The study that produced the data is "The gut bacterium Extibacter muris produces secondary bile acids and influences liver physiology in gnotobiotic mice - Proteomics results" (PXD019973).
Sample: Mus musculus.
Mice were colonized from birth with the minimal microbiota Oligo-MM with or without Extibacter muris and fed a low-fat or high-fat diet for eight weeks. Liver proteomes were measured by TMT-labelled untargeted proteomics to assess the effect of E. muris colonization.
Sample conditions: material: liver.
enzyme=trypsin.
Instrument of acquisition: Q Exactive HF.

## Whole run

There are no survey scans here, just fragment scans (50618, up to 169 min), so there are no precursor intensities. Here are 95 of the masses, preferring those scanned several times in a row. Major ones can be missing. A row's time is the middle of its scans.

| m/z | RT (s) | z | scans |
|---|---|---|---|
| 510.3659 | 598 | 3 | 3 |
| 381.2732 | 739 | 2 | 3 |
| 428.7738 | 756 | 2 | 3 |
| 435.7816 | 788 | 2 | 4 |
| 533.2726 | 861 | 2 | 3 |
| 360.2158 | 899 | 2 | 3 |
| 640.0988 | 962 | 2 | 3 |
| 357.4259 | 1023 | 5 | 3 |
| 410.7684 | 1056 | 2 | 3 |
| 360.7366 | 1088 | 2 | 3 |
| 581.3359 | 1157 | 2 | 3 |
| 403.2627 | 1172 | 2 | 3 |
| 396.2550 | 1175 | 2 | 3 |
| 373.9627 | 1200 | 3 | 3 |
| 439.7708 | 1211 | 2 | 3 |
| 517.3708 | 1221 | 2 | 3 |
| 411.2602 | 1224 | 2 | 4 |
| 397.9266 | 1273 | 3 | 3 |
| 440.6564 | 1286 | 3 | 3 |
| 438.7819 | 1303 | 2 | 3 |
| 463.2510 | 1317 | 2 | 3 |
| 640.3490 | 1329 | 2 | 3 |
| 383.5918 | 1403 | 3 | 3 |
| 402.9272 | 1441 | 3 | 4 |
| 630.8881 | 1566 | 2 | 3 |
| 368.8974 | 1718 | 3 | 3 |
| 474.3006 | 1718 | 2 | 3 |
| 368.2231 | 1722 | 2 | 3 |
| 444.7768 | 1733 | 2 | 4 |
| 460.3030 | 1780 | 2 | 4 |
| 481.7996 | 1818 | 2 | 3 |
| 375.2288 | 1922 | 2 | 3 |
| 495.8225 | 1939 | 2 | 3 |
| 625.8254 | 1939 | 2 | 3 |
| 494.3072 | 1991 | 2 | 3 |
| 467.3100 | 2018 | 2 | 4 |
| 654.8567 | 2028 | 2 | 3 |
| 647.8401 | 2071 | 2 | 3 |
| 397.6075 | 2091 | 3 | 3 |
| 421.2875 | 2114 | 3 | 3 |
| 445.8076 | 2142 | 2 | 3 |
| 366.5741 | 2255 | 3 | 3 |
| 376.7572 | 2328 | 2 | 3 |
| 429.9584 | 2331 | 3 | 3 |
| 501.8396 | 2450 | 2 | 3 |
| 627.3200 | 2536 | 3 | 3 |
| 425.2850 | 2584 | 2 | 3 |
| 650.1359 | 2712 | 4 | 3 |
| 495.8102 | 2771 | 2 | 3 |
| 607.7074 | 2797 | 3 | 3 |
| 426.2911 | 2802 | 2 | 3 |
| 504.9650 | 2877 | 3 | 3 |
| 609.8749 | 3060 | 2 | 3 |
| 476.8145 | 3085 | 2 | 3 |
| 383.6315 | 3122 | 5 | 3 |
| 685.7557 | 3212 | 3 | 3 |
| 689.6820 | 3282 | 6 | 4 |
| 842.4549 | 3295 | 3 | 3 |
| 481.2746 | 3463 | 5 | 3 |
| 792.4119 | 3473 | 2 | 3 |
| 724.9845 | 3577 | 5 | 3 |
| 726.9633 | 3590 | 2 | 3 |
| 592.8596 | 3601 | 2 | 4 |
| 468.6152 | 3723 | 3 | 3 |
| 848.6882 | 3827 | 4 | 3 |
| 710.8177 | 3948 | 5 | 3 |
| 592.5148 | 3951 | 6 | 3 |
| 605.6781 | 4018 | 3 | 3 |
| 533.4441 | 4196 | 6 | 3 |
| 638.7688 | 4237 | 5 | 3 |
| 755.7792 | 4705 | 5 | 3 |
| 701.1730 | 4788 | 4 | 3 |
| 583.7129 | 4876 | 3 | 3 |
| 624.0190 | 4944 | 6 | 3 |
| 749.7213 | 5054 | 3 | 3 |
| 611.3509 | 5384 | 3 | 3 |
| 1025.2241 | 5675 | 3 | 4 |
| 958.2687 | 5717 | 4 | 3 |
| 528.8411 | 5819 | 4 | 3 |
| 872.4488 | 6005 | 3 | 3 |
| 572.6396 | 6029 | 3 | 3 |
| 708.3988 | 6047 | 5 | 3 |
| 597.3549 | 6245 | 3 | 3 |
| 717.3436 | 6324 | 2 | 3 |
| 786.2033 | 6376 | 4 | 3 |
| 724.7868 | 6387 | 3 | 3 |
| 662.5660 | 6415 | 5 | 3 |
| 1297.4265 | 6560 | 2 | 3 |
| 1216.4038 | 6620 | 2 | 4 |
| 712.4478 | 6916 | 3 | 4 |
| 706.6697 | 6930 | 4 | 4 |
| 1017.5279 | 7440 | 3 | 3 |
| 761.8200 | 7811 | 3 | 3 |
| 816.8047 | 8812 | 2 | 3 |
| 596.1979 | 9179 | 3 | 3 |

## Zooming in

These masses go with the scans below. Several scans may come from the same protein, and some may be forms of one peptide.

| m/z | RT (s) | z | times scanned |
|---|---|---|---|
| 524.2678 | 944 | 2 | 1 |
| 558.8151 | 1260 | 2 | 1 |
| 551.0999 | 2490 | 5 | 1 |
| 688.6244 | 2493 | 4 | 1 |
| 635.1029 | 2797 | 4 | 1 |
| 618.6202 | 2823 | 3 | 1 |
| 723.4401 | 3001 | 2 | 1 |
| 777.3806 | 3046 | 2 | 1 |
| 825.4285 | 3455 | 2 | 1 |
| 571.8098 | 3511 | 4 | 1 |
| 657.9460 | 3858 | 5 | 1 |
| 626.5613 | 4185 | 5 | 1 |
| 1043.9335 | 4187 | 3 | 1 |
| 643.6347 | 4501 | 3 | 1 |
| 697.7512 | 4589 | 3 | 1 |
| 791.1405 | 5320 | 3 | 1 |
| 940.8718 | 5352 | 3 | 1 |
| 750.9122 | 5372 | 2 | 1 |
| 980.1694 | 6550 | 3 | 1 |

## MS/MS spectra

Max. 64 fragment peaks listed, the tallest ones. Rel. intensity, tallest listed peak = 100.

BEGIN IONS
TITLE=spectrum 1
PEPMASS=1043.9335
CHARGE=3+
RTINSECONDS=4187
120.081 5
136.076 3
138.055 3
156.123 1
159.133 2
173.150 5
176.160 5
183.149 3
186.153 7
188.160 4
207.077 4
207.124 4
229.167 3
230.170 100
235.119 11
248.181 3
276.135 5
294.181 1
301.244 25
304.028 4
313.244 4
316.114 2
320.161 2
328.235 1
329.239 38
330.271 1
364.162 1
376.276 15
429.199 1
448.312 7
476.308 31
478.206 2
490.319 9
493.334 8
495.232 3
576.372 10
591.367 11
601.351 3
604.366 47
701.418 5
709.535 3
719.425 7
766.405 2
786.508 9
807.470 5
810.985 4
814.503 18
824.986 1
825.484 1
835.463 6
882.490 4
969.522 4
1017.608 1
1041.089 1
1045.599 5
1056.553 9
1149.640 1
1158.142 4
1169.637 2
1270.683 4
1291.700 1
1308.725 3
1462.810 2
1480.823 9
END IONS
Candidate: (+229.16)-VFQPLPHENK(+229.16)PLTLSSYQTNK(+229.16) selected as M+1
Estimated confidence: 99%
Annotated peaks: 120.081 -> F immonium | 136.076 -> Y immonium | 207.124 -> internal PH-28 | 230.170 -> tag ion | 235.119 -> internal PH | 276.135 -> internal FQ | 301.244 -> a1 | 329.239 -> b1 | 364.162 -> internal PHE | 376.276 -> y1 | 448.312 -> a2 | 476.308 -> b2 | 478.206 -> internal PHEN | 490.319 -> y2 | 576.372 -> a3 | 591.367 -> y3 | 601.351 -> internal ENK(+229.16) | 604.366 -> b3 | 701.418 -> b4 | 719.425 -> y4 | 786.508 -> a5 | 814.503 -> b5 | 824.986 -> b10(2+) | 825.484 -> b10(2+) iso1 | 835.463 -> internal PHENK(+229.16) | 882.490 -> y5 | 969.522 -> y6 | 1041.089 -> y14(2+) | 1056.553 -> y7 | 1149.640 -> y16-17(2+) | 1158.142 -> y16(2+) | 1169.637 -> y8 | 1270.683 -> y9 | 1291.700 -> b9 | 1462.810 -> y11-18 | 1480.823 -> y11

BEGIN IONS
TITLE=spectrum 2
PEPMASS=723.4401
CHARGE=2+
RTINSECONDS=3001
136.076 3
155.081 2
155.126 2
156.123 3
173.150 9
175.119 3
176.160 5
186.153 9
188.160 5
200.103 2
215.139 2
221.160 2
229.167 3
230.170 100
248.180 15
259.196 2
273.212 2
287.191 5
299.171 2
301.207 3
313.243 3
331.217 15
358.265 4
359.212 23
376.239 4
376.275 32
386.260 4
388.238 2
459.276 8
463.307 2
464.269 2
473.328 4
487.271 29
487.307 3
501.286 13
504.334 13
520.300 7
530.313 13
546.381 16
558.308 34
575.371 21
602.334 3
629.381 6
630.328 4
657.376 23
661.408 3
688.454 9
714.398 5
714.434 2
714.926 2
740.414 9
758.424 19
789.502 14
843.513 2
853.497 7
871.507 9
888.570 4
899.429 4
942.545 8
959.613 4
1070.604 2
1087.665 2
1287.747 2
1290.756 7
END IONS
Candidate: (+229.16)-EQAVTLAQK(+229.16)
Estimated confidence: 99%
Annotated peaks: 200.103 -> internal QA | 215.139 -> internal TL | 230.170 -> tag ion | 299.171 -> internal QAV | 331.217 -> a1 | 358.265 -> y1-18 | 359.212 -> b1 | 376.275 -> y1 | 459.276 -> a2 | 487.271 -> b2 | 487.307 -> y2-17 | 504.334 -> y2 | 530.313 -> a3 | 558.308 -> b3 | 575.371 -> y3 | 629.381 -> a4 | 657.376 -> b4 | 688.454 -> y4 | 714.434 -> precursor-18(2+) | 714.926 -> precursor-17(2+) | 740.414 -> b5-18 | 758.424 -> b5 | 789.502 -> y5 | 843.513 -> a6 | 853.497 -> b6-18 | 871.507 -> b6 | 888.570 -> y6 | 942.545 -> b7 | 959.613 -> y7 | 1070.604 -> b8 | 1087.665 -> y8

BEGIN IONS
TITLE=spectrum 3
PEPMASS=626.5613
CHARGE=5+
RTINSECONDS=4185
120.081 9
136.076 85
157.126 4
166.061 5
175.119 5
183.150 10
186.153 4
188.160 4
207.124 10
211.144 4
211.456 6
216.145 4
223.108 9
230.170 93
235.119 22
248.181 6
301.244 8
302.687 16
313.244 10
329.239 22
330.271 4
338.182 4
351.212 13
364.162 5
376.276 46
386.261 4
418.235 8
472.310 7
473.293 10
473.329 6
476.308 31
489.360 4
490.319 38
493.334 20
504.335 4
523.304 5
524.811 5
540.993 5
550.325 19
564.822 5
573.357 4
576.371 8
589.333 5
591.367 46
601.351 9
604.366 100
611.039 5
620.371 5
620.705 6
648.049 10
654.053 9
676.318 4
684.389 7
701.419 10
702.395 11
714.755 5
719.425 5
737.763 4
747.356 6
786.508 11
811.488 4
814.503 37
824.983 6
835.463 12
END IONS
Candidate: (+229.16)-VFQPLPHENK(+229.16)PLTLSSYQTNK(+229.16)
Estimated confidence: 99%
Annotated peaks: 120.081 -> F immonium | 136.076 -> Y immonium | 183.150 -> internal PL-28 | 207.124 -> internal PH-28 | 211.144 -> internal PL | 230.170 -> tag ion | 235.119 -> internal PH | 301.244 -> a1 | 329.239 -> b1 | 351.212 -> y4-18(2+) | 364.162 -> internal PHE | 376.276 -> y1 | 472.310 -> y2-18 | 473.293 -> y2-17 | 476.308 -> b2 | 490.319 -> y2 | 524.811 -> b7(2+) | 550.325 -> b10(3+) | 573.357 -> y3-18 | 576.371 -> a3 | 589.333 -> b8(2+) | 591.367 -> y3 | 601.351 -> internal ENK(+229.16) | 604.366 -> b3 | 620.371 -> b12(3+) | 620.705 -> b12(3+) iso1 | 654.053 -> b13(3+) | 684.389 -> b4-17 | 701.419 -> b4 | 702.395 -> y4-17 | 719.425 -> y4 | 786.508 -> a5 | 814.503 -> b5 | 824.983 -> b10(2+) | 835.463 -> internal PHENK(+229.16)

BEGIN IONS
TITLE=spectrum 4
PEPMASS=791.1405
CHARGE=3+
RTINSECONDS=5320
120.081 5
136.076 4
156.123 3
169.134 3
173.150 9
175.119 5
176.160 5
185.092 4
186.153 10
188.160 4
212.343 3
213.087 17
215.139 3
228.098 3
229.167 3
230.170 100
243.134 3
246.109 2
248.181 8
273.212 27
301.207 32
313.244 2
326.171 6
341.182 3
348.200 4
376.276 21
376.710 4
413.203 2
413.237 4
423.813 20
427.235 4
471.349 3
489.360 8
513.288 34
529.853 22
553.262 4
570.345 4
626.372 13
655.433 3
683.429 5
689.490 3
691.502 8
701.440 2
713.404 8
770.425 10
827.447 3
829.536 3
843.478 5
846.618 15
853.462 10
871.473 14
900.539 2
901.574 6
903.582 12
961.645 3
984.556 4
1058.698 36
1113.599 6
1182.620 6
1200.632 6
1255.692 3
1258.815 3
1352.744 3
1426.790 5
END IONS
Candidate: (+229.16)-APDLSGTLESIPDK(+229.16)LK(+229.16)
Estimated confidence: 99%
Annotated peaks: 185.092 -> internal PD-28 | 213.087 -> internal PD | 215.139 -> internal TL | 228.098 -> internal SGT-18 | 230.170 -> tag ion | 243.134 -> internal LE | 246.109 -> internal SGT | 273.212 -> a1 | 301.207 -> b1 | 326.171 -> internal PDL | 376.276 -> y1 | 413.203 -> internal PDLS | 423.813 -> y3(2+) | 471.349 -> y2-18 | 489.360 -> y2 | 513.288 -> b3 | 529.853 -> y5(2+) | 570.345 -> internal PDK(+229.16) | 626.372 -> b4 | 683.429 -> internal IPDK(+229.16) | 713.404 -> b5 | 770.425 -> b6 | 843.478 -> a7 | 846.618 -> y3 | 853.462 -> b7-18 | 871.473 -> b7 | 961.645 -> y4 | 984.556 -> b8 | 1058.698 -> y5 | 1113.599 -> b9 | 1182.620 -> b10-18 | 1200.632 -> b10 | 1258.815 -> y7

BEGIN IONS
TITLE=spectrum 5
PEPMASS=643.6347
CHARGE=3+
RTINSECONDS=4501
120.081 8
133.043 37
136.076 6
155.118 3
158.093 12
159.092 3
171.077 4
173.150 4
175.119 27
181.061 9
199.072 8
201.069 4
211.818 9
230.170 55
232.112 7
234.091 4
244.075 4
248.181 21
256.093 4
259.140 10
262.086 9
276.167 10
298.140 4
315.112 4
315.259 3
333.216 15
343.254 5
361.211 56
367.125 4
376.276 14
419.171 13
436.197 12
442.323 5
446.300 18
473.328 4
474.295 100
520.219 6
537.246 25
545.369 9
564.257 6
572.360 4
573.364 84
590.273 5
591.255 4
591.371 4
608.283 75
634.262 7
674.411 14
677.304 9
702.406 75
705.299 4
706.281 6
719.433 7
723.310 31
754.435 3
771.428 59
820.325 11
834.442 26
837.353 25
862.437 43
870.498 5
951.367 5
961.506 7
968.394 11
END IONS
Candidate: (+229.16)-MIVEC(+57.02)VMNN(+0.98)ATC(+57.02)TR
Estimated confidence: 99%
Annotated peaks: 133.043 -> C(cam) immonium | 158.093 -> y1-17 | 175.119 -> y1 | 230.170 -> tag ion | 234.091 -> internal TC(+57.02)-28 | 244.075 -> internal TC(+57.02)-18 | 259.140 -> y2-17 | 262.086 -> internal TC(+57.02) | 276.167 -> y2 | 333.216 -> a1 | 361.211 -> b1 | 419.171 -> y3-17 | 436.197 -> y3 | 446.300 -> a2 | 474.295 -> b2 | 520.219 -> y4-17 | 537.246 -> y4 | 545.369 -> a3 | 573.364 -> b3 | 590.273 -> y5-18 | 591.255 -> y5-17 | 608.283 -> y5 | 674.411 -> a4 | 702.406 -> b4 | 705.299 -> y6-18 | 706.281 -> y6-17 | 723.310 -> y6 | 820.325 -> y7-17 | 834.442 -> a5 | 837.353 -> y7 | 862.437 -> b5 | 951.367 -> y8-17 | 961.506 -> b6 | 968.394 -> y8

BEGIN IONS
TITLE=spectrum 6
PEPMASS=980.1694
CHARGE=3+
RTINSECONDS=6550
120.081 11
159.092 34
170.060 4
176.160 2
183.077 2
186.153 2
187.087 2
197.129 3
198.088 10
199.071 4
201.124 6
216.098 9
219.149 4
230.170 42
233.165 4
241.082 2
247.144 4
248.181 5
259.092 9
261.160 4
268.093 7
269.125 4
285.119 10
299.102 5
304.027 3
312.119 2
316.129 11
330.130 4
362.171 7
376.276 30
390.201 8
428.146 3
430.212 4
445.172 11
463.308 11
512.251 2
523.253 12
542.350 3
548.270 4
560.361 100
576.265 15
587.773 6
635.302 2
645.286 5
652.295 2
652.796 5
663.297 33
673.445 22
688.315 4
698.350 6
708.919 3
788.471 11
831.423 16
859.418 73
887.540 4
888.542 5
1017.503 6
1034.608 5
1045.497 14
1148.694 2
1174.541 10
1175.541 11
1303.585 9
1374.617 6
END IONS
Candidate: unassigned
Some peaks fit a peptide that may have been co-isolated: (+229.16)-C(+57.02)GESPVWEEASQSLLFVDIPSK(+229.16) (3+, m/z 979.51): 376.276 -> y1 | 463.308 -> y2 | 560.361 -> y3 | 576.265 -> b3 | 663.297 -> b4 | 673.445 -> y4 | 788.471 -> y5 | 859.418 -> b6 | 887.540 -> y6 | 1034.608 -> y7 | 1045.497 -> b7 | 1174.541 -> b8 | 1303.585 -> b9 | 1374.617 -> b10

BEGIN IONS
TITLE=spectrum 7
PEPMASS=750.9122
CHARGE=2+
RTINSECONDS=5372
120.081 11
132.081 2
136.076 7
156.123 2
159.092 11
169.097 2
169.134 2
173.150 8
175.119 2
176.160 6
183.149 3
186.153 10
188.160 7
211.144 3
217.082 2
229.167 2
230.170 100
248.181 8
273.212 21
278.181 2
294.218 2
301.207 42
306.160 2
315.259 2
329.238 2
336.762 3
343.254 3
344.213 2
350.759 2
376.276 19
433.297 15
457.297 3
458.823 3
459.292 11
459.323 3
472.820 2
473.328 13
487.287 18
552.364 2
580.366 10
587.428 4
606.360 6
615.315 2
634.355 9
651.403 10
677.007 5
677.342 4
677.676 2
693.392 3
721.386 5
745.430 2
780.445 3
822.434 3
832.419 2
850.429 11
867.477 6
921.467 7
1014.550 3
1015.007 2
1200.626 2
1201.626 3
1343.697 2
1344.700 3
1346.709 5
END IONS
Candidate: (+229.16)-AWFSEAFGK(+229.16)
Estimated confidence: 90%
Annotated peaks: 120.081 -> F immonium | 159.092 -> W immonium | 217.082 -> internal SE | 230.170 -> tag ion | 273.212 -> a1 | 301.207 -> b1 | 376.276 -> y1 | 433.297 -> y2 | 459.292 -> a2 | 487.287 -> b2 | 580.366 -> y3 | 606.360 -> a3 | 634.355 -> b3 | 651.403 -> y4 | 693.392 -> a4 | 721.386 -> b4 | 780.445 -> y5 | 822.434 -> a5 | 832.419 -> b5-18 | 850.429 -> b5 | 867.477 -> y6 | 921.467 -> b6 | 1014.550 -> y7 | 1200.626 -> y8 | 1201.626 -> y8 iso1

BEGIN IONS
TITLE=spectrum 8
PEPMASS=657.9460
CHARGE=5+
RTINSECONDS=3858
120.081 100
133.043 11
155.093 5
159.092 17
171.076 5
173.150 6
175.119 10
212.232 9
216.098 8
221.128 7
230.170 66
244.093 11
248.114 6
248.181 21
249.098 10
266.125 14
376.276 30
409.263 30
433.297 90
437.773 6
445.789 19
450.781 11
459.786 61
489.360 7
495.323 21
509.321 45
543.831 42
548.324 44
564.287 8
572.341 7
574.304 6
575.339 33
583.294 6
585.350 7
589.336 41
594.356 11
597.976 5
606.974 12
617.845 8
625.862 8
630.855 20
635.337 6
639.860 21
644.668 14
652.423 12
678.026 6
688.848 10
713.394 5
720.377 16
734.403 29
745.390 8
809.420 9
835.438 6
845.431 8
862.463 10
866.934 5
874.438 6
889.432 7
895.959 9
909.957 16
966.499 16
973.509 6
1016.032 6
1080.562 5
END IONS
Candidate: (+229.16)-K(+229.16)TETVC(+57.02)TFQDGALVQHQQWDGK(+229.16) plus a sodium ion in place of a proton (+21.982 Da), site not determined
Estimated confidence: 90%
Annotated peaks: 120.081 -> F immonium | 133.043 -> C(cam) immonium | 159.092 -> W immonium | 230.170 -> tag ion | 266.125 -> internal QH | 376.276 -> y1 | 409.263 -> b3(2+) | 433.297 -> y2 | 450.781 -> b4-18(2+) | 459.786 -> b4(2+) | 509.321 -> b5(2+) | 548.324 -> y3 | 589.336 -> b6(2+) | 630.855 -> b7-18(2+) | 639.860 -> b7(2+) | 713.394 -> b8(2+) | 734.403 -> y4 | 845.431 -> y5-17 | 862.463 -> y5 | 866.934 -> y13(2+) | 874.438 -> b11(2+) | 909.957 -> b12(2+) | 966.499 -> b13(2+) | 1016.032 -> b14(2+)

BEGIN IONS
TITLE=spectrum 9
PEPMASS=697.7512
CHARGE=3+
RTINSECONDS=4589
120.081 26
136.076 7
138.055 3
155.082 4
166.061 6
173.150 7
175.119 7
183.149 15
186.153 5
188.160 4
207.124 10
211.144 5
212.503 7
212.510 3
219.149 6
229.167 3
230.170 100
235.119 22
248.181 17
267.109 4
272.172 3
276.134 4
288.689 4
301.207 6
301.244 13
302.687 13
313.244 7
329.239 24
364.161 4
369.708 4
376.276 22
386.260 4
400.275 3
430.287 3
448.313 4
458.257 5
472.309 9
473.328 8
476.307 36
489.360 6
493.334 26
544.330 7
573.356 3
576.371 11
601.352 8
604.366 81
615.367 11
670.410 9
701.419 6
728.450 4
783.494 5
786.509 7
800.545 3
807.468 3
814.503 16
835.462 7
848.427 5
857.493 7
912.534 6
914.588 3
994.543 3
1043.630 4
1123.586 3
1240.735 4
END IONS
Relative to scan 3, the neutral mass is about 1037.54 Da lighter. Recurring here: that scan's b1, b2, b3, b4 and b5.
Candidate: (+229.16)-VFQPLPHENK(+229.16)PLTL
Estimated confidence: 99%
Annotated peaks: 120.081 -> F immonium | 230.170 -> tag ion | 301.244 -> a1 | 329.239 -> b1 | 364.161 -> internal PHE | 448.313 -> a2 | 476.307 -> b2 | 576.371 -> a3 | 601.352 -> internal ENK(+229.16) | 604.366 -> b3 | 701.419 -> b4 | 786.509 -> a5 | 800.545 -> y5 | 814.503 -> b5 | 835.462 -> internal PHENK(+229.16) | 914.588 -> y6 | 1043.630 -> y7

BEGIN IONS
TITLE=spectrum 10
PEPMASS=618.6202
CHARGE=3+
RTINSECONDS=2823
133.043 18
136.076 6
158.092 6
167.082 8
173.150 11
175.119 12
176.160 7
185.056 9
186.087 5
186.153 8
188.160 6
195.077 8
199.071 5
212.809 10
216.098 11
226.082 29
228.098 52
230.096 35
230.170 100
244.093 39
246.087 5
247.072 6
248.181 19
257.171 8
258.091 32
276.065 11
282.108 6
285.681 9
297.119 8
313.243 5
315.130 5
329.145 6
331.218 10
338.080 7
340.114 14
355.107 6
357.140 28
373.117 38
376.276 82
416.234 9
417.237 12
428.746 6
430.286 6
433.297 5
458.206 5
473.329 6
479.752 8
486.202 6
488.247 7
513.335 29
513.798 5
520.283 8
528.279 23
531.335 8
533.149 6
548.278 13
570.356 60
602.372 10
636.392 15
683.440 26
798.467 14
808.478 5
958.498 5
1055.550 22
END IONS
Candidate: (+42.01)-ANEANPC(+57.02)PC(+57.02)DIGHK(+229.16)
Estimated confidence: 99%
Annotated peaks: 133.043 -> C(cam) immonium | 228.098 -> b2 | 230.170 -> tag ion | 257.171 -> y2(2+) | 285.681 -> y3(2+) | 297.119 -> internal NEA-18 | 315.130 -> internal NEA | 329.145 -> a3 | 340.114 -> b3-17 | 357.140 -> b3 | 373.117 -> internal PC(+57.02)D | 376.276 -> y1 | 479.752 -> y6(2+) | 486.202 -> internal PC(+57.02)DI | 513.335 -> y2 | 528.279 -> y7(2+) | 533.149 -> internal C(+57.02)PC(+57.02)D | 570.356 -> y3 | 683.440 -> y4 | 798.467 -> y5 | 958.498 -> y6 | 1055.550 -> y7

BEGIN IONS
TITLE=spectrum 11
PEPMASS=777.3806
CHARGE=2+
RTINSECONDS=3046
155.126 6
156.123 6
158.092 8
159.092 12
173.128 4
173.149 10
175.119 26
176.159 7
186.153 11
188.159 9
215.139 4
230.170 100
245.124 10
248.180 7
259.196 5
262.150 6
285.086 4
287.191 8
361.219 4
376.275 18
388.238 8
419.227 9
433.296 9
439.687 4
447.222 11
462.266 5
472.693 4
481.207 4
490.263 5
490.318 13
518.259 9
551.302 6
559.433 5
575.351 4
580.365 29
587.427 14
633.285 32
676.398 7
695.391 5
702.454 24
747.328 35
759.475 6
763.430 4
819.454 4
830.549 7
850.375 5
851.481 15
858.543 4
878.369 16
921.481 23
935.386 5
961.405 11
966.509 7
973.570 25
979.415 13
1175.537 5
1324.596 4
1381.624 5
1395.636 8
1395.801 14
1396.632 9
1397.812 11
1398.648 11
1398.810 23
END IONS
Candidate: (+229.16)-GC(+57.02)ADNMTLTVSR
Estimated confidence: 90%
Annotated peaks: 158.092 -> y1-17 | 175.119 -> y1 | 230.170 -> tag ion | 245.124 -> y2-17 | 259.196 -> a1 | 262.150 -> y2 | 287.191 -> b1 | 361.219 -> y3 | 419.227 -> a2 | 447.222 -> b2 | 462.266 -> y4 | 490.263 -> a3 | 518.259 -> b3 | 575.351 -> y5 | 633.285 -> b4 | 676.398 -> y6 | 747.328 -> b5 | 850.375 -> a6 | 878.369 -> b6 | 921.481 -> y8 | 961.405 -> b7-18 | 979.415 -> b7 | 1175.537 -> b9-18
Likely also present: (+229.16)-K(+229.16)DGVDFGK(+229.16) (2+, m/z 776.97): 376.275 -> y1 | 433.296 -> y2 | 580.365 -> y3 | 695.391 -> y4 | 702.454 -> b2 | 759.475 -> b3 | 851.481 -> y6 | 858.543 -> b4 | 966.509 -> y7 | 973.570 -> b5

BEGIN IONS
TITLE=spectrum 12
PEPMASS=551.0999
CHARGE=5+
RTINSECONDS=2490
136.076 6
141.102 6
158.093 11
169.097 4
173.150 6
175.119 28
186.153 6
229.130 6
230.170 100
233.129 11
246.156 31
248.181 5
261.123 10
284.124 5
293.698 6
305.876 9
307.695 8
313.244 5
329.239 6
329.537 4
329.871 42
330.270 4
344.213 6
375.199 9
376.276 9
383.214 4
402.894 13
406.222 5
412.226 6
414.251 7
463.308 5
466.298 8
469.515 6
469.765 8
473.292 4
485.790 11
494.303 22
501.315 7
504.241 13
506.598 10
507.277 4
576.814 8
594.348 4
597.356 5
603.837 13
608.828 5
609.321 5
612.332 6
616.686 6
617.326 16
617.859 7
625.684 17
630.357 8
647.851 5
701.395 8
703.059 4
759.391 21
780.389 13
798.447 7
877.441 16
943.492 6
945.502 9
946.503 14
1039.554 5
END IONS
Candidate: (+229.16)-K(+229.16)REDC(+57.02)SPADK(+229.16)PYIEEAR
Estimated confidence: 99%
Annotated peaks: 136.076 -> Y immonium | 141.102 -> internal PA-28 | 158.093 -> y1-17 | 169.097 -> internal PA | 175.119 -> y1 | 229.130 -> y2-17 | 230.170 -> tag ion | 233.129 -> internal PY-28 | 246.156 -> y2 | 261.123 -> internal PY | 284.124 -> internal PAD | 329.871 -> b4(3+) | 375.199 -> y3 | 383.214 -> b5(3+) | 412.226 -> b6(3+) | 473.292 -> internal DK(+229.16) | 485.790 -> b4-17(2+) | 494.303 -> b4(2+) | 504.241 -> y4 | 506.598 -> b9(3+) | 608.828 -> b6-18(2+) | 609.321 -> b6-17(2+) | 617.326 -> y5 | 617.859 -> y8(2+) | 625.684 -> b10(3+) | 759.391 -> b9(2+) | 780.389 -> y6 | 877.441 -> y7

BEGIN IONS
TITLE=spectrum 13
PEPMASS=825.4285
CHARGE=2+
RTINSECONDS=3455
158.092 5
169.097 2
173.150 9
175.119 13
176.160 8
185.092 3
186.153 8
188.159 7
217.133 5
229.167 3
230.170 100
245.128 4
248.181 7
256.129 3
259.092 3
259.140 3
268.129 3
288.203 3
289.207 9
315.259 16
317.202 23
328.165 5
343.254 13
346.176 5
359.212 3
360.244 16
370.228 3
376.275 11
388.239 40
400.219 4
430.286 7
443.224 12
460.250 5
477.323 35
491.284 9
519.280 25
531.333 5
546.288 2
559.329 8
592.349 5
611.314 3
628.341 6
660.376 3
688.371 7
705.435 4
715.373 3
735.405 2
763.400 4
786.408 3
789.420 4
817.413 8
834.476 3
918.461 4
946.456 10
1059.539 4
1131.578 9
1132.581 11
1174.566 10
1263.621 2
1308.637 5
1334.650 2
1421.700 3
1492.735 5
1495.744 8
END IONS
Candidate: (+229.16)-SAMPFTASPAPSTR
Estimated confidence: 99%
Annotated peaks: 158.092 -> y1-17 | 175.119 -> y1 | 230.170 -> tag ion | 256.129 -> internal ASP | 259.140 -> y2-17 | 289.207 -> a1 | 317.202 -> b1 | 346.176 -> y3-17 | 360.244 -> a2 | 370.228 -> b2-18 | 388.239 -> b2 | 443.224 -> y4-17 | 460.250 -> y4 | 491.284 -> a3 | 519.280 -> b3 | 611.314 -> y6-17 | 628.341 -> y6 | 715.373 -> y7 | 735.405 -> a5 | 763.400 -> b5 | 786.408 -> y8 | 1131.578 -> y11 | 1132.581 -> y11 iso1

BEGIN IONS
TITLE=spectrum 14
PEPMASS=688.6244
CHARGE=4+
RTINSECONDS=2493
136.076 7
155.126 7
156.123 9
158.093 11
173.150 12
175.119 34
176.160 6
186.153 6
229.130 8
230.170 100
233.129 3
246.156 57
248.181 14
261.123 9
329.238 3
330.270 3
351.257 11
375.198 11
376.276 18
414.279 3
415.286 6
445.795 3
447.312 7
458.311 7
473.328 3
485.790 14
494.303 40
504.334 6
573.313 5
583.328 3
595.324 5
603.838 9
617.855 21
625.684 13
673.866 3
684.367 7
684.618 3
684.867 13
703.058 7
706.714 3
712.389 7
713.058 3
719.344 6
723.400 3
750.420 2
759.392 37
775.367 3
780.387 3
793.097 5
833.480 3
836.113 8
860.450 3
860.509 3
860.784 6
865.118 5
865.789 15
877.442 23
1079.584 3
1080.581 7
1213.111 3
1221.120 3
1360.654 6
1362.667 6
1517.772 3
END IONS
The same neutral mass as scan 12, in a different charge state and at about the same time. The peaks in common include that scan's b9(2+), b10(3+), y1, y2, y3, y6, y7 and y8(2+).
Candidate: (+229.16)-K(+229.16)REDC(+57.02)SPADK(+229.16)PYIEEAR
Estimated confidence: 99%
Annotated peaks: 136.076 -> Y immonium | 158.093 -> y1-17 | 175.119 -> y1 | 229.130 -> y2-17 | 230.170 -> tag ion | 233.129 -> internal PY-28 | 246.156 -> y2 | 261.123 -> internal PY | 375.198 -> y3 | 485.790 -> b4-17(2+) | 494.303 -> b4(2+) | 617.855 -> y8(2+) | 625.684 -> b10(3+) | 684.367 -> precursor-17(4+) | 684.618 -> precursor-17(4+) iso1 | 712.389 -> b12(3+) | 759.392 -> b9(2+) | 780.387 -> y6 | 793.097 -> b14(3+) | 836.113 -> b15(3+) | 877.442 -> y7 | 1517.772 -> b9

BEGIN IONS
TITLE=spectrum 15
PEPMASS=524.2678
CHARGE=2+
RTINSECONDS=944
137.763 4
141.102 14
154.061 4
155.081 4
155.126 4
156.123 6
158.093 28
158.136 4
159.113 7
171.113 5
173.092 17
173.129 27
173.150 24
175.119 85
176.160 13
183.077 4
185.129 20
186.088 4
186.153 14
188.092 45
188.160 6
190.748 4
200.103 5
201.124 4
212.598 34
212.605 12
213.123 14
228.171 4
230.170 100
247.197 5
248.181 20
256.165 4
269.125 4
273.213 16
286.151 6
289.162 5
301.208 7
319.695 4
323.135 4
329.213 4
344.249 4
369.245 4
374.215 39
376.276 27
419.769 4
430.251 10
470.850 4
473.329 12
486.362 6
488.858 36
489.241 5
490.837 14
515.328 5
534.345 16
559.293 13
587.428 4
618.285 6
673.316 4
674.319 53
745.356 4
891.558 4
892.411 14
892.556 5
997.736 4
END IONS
Candidate: (+229.16)-AEEDAQR
Estimated confidence: 99%
Annotated peaks: 158.093 -> y1-17 | 175.119 -> y1 | 230.170 -> tag ion | 273.213 -> a1 | 286.151 -> y2-17 | 301.208 -> b1 | 374.215 -> y3 | 430.251 -> b2 | 489.241 -> y4 | 559.293 -> b3 | 618.285 -> y5 | 674.319 -> b4 | 745.356 -> b5

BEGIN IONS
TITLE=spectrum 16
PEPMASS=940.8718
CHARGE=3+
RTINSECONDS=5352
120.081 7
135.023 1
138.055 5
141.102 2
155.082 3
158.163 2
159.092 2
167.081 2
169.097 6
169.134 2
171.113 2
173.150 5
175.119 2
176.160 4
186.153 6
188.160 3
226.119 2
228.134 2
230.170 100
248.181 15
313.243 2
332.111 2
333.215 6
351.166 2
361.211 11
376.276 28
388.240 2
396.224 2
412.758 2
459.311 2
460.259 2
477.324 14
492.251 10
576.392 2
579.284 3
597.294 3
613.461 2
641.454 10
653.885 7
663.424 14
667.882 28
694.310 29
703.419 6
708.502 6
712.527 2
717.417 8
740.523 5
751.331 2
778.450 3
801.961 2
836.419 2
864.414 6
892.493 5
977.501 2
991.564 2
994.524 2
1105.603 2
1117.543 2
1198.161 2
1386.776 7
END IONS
Candidate: (+229.16)-MMSN(+0.98)GILK(+229.16)VPAINVNDSVTK(+229.16) selected as M+1
Estimated confidence: 90%
Annotated peaks: 141.102 -> internal PA-28 | 169.097 -> internal PA | 171.113 -> internal GI | 228.134 -> internal IN | 230.170 -> tag ion | 333.215 -> a1 | 361.211 -> b1 | 376.276 -> y1 | 396.224 -> internal PAIN | 459.311 -> y2-18 | 477.324 -> y2 | 492.251 -> b2 | 576.392 -> y3 | 579.284 -> b3 | 641.454 -> internal GILK(+229.16) | 663.424 -> y4 | 667.882 -> b8(2+) | 694.310 -> b4 | 717.417 -> b9(2+) | 751.331 -> b5 | 778.450 -> y5 | 836.419 -> a6 | 864.414 -> b6 | 892.493 -> y6 | 977.501 -> b7 | 991.564 -> y7 | 1105.603 -> y8 | 1386.776 -> y11

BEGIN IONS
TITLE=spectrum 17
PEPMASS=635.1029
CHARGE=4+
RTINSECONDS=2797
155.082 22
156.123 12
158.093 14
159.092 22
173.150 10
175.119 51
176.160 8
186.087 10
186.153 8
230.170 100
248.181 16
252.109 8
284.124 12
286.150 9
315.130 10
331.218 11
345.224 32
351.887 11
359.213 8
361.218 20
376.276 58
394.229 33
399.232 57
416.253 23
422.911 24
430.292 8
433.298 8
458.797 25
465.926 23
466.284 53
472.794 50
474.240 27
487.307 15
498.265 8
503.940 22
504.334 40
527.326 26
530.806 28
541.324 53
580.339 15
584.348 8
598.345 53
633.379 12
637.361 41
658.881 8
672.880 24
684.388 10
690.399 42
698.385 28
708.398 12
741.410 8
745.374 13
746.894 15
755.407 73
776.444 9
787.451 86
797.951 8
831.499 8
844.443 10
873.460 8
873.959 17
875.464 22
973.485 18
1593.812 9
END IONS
Candidate: (+229.16)-EDK(+229.16)IHNAENIQPGEQK(+229.16)
Estimated confidence: 99%
Annotated peaks: 155.082 -> internal PG | 158.093 -> internal NA-28 | 186.087 -> internal NA | 230.170 -> tag ion | 252.109 -> internal HN | 284.124 -> internal PGE | 315.130 -> internal NAE | 331.218 -> a1 | 359.213 -> b1 | 361.218 -> b5(3+) | 376.276 -> y1 | 394.229 -> y5(2+) | 399.232 -> b6(3+) | 416.253 -> b3(2+) | 422.911 -> b7(3+) | 465.926 -> b8(3+) | 472.794 -> b4(2+) | 474.240 -> b2 | 487.307 -> y2-17 | 503.940 -> b9(3+) | 504.334 -> y2 | 541.324 -> b5(2+) | 598.345 -> b6(2+) | 633.379 -> y3 | 690.399 -> y4 | 698.385 -> b8(2+) | 746.894 -> b9-17(2+) | 755.407 -> b9(2+) | 787.451 -> y5 | 831.499 -> b3 | 1593.812 -> y12

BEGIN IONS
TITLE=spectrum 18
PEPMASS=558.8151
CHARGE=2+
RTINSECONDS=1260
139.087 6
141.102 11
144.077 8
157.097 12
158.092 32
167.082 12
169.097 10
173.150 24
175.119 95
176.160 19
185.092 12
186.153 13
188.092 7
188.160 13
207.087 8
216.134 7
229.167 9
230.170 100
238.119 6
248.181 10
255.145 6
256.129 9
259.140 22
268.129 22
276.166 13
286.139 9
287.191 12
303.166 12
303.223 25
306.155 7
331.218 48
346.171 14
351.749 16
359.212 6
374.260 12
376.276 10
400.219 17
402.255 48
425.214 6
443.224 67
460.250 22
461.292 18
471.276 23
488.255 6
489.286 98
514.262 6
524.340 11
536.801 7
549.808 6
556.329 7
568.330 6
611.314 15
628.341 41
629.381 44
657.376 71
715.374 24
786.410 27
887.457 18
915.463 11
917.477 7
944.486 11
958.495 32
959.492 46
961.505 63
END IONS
Against scan 13, this peptide measures about 533.23 Da lighter. Recurring here: that scan's y1, y4, y6, y7 and y8.
Candidate: (+229.16)-TASPAPSTR
Estimated confidence: 99%
Annotated peaks: 141.102 -> internal PA-28 | 157.097 -> internal SP-28 | 158.092 -> y1-17 | 167.082 -> internal SP-18 | 169.097 -> internal PA | 175.119 -> y1 | 185.092 -> internal SP | 230.170 -> tag ion | 238.119 -> internal ASP-18 | 256.129 -> internal ASP | 259.140 -> y2-17 | 268.129 -> internal PST-18 | 276.166 -> y2 | 286.139 -> internal PST | 303.223 -> a1 | 331.218 -> b1 | 346.171 -> y3-17 | 374.260 -> a2 | 402.255 -> b2 | 443.224 -> y4-17 | 460.250 -> y4 | 461.292 -> a3 | 471.276 -> b3-18 | 489.286 -> b3 | 514.262 -> y5-17 | 549.808 -> precursor-18(2+) | 568.330 -> b4-18 | 611.314 -> y6-17 | 628.341 -> y6 | 629.381 -> a5 | 657.376 -> b5 | 715.374 -> y7 | 786.410 -> y8

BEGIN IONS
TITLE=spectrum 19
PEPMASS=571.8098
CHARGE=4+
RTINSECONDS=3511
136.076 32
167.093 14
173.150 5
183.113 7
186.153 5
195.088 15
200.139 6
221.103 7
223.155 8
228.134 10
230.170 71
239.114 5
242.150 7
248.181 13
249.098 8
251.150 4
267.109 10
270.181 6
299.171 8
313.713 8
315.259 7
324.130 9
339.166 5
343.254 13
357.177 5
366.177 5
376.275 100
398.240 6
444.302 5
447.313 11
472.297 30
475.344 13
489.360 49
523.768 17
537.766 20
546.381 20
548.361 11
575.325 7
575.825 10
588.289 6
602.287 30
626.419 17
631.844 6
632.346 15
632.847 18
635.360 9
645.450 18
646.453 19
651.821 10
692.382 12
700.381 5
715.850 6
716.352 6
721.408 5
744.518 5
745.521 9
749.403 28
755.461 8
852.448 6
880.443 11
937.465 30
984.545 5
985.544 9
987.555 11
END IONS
Candidate: (+229.16)-LEYGGMGHEVQVEHIK(+229.16)
Estimated confidence: 99%
Annotated peaks: 136.076 -> Y immonium | 167.093 -> internal GH-28 | 195.088 -> internal GH | 200.139 -> internal VQ-28 | 223.155 -> internal HI-28 | 228.134 -> internal VQ | 230.170 -> tag ion | 239.114 -> internal HE-28 | 249.098 -> internal HE-18 | 251.150 -> internal HI | 267.109 -> internal HE | 313.713 -> y3(2+) | 315.259 -> a1 | 324.130 -> internal GHE | 339.166 -> internal EVQ-18 | 343.254 -> b1 | 357.177 -> internal EVQ | 366.177 -> internal HEV | 376.275 -> y1 | 444.302 -> a2 | 472.297 -> b2 | 489.360 -> y2 | 537.766 -> b8(2+) | 602.287 -> b9(2+) | 626.419 -> y3 | 635.360 -> b3 | 651.821 -> b10(2+) | 692.382 -> b4 | 715.850 -> b11(2+) | 716.352 -> b11(2+) iso1 | 721.408 -> a5 | 749.403 -> b5 | 755.461 -> y4 | 852.448 -> a6 | 880.443 -> b6 | 937.465 -> b7

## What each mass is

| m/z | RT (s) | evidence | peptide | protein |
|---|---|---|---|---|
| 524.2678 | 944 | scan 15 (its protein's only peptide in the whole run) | (+229.16)-AEEDAQR | Plec (rests on one peptide) |
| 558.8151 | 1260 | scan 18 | (+229.16)-TASPAPSTR | Pdlim1 |
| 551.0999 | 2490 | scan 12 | (+229.16)-K(+229.16)REDC(+57.02)SPADK(+229.16)PYIEEAR | Cmbl |
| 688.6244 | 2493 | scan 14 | (+229.16)-K(+229.16)REDC(+57.02)SPADK(+229.16)PYIEEAR | Cmbl |
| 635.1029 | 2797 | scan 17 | (+229.16)-EDK(+229.16)IHNAENIQPGEQK(+229.16) | Eif4g1 |
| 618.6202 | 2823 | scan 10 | (+42.01)-ANEANPC(+57.02)PC(+57.02)DIGHK(+229.16) | Cmbl |
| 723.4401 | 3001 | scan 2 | (+229.16)-EQAVTLAQK(+229.16) | Sucla2 |
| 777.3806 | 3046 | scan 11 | (+229.16)-GC(+57.02)ADNMTLTVSR | Pdlim1 |
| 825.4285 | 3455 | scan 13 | (+229.16)-SAMPFTASPAPSTR | Pdlim1 |
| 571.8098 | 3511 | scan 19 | (+229.16)-LEYGGMGHEVQVEHIK(+229.16) | Cmbl |
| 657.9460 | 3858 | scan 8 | (+229.16)-K(+229.16)TETVC(+57.02)TFQDGALVQHQQWDGK(+229.16) with a sodium ion in place of a proton (+21.982 Da); the site is not settled | Fabp5 |
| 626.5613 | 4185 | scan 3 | (+229.16)-VFQPLPHENK(+229.16)PLTLSSYQTNK(+229.16) | Cstb |
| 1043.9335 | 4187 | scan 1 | (+229.16)-VFQPLPHENK(+229.16)PLTLSSYQTNK(+229.16) selected as M+1 | Cstb |
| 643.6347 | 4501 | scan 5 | (+229.16)-MIVEC(+57.02)VMNN(+0.98)ATC(+57.02)TR | Fabp5 |
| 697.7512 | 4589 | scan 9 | (+229.16)-VFQPLPHENK(+229.16)PLTL | Cstb |
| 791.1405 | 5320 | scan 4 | (+229.16)-APDLSGTLESIPDK(+229.16)LK(+229.16) | Apoc1 |
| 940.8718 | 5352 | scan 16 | (+229.16)-MMSN(+0.98)GILK(+229.16)VPAINVNDSVTK(+229.16) selected as M+1 | Ahcy |
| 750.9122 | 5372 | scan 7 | (+229.16)-AWFSEAFGK(+229.16) | Apoc1 |
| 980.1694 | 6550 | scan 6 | unlabelled | - |

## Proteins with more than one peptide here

- Scans 1, 3 and 9: 2 peptides of Cystatin-B (Cstb, Q62426). These scans cover residues 69-89 of its 98 residues.
- Scans 4 and 7: 2 peptides of Apolipoprotein C-I (Apoc1, P34928). These scans cover residues 27-42 and 70-78 of its 88 residues.
- Scans 5 and 8: 2 peptides of Fatty acid-binding protein 5 (Fabp5, Q05816). These scans cover residues 82-103 and 116-129 of its 135 residues.
- Scans 10, 12, 14 and 19: 3 peptides of Carboxymethylenebutenolidase homolog (Cmbl, Q8R1G2). These scans cover residues 2-31 and 218-234 of its 245 residues.
- Scans 11, 13 and 18: 3 peptides of PDZ and LIM domain protein 1 (Pdlim1, O70400). These scans cover residues 72-83 and 123-136 of its 327 residues.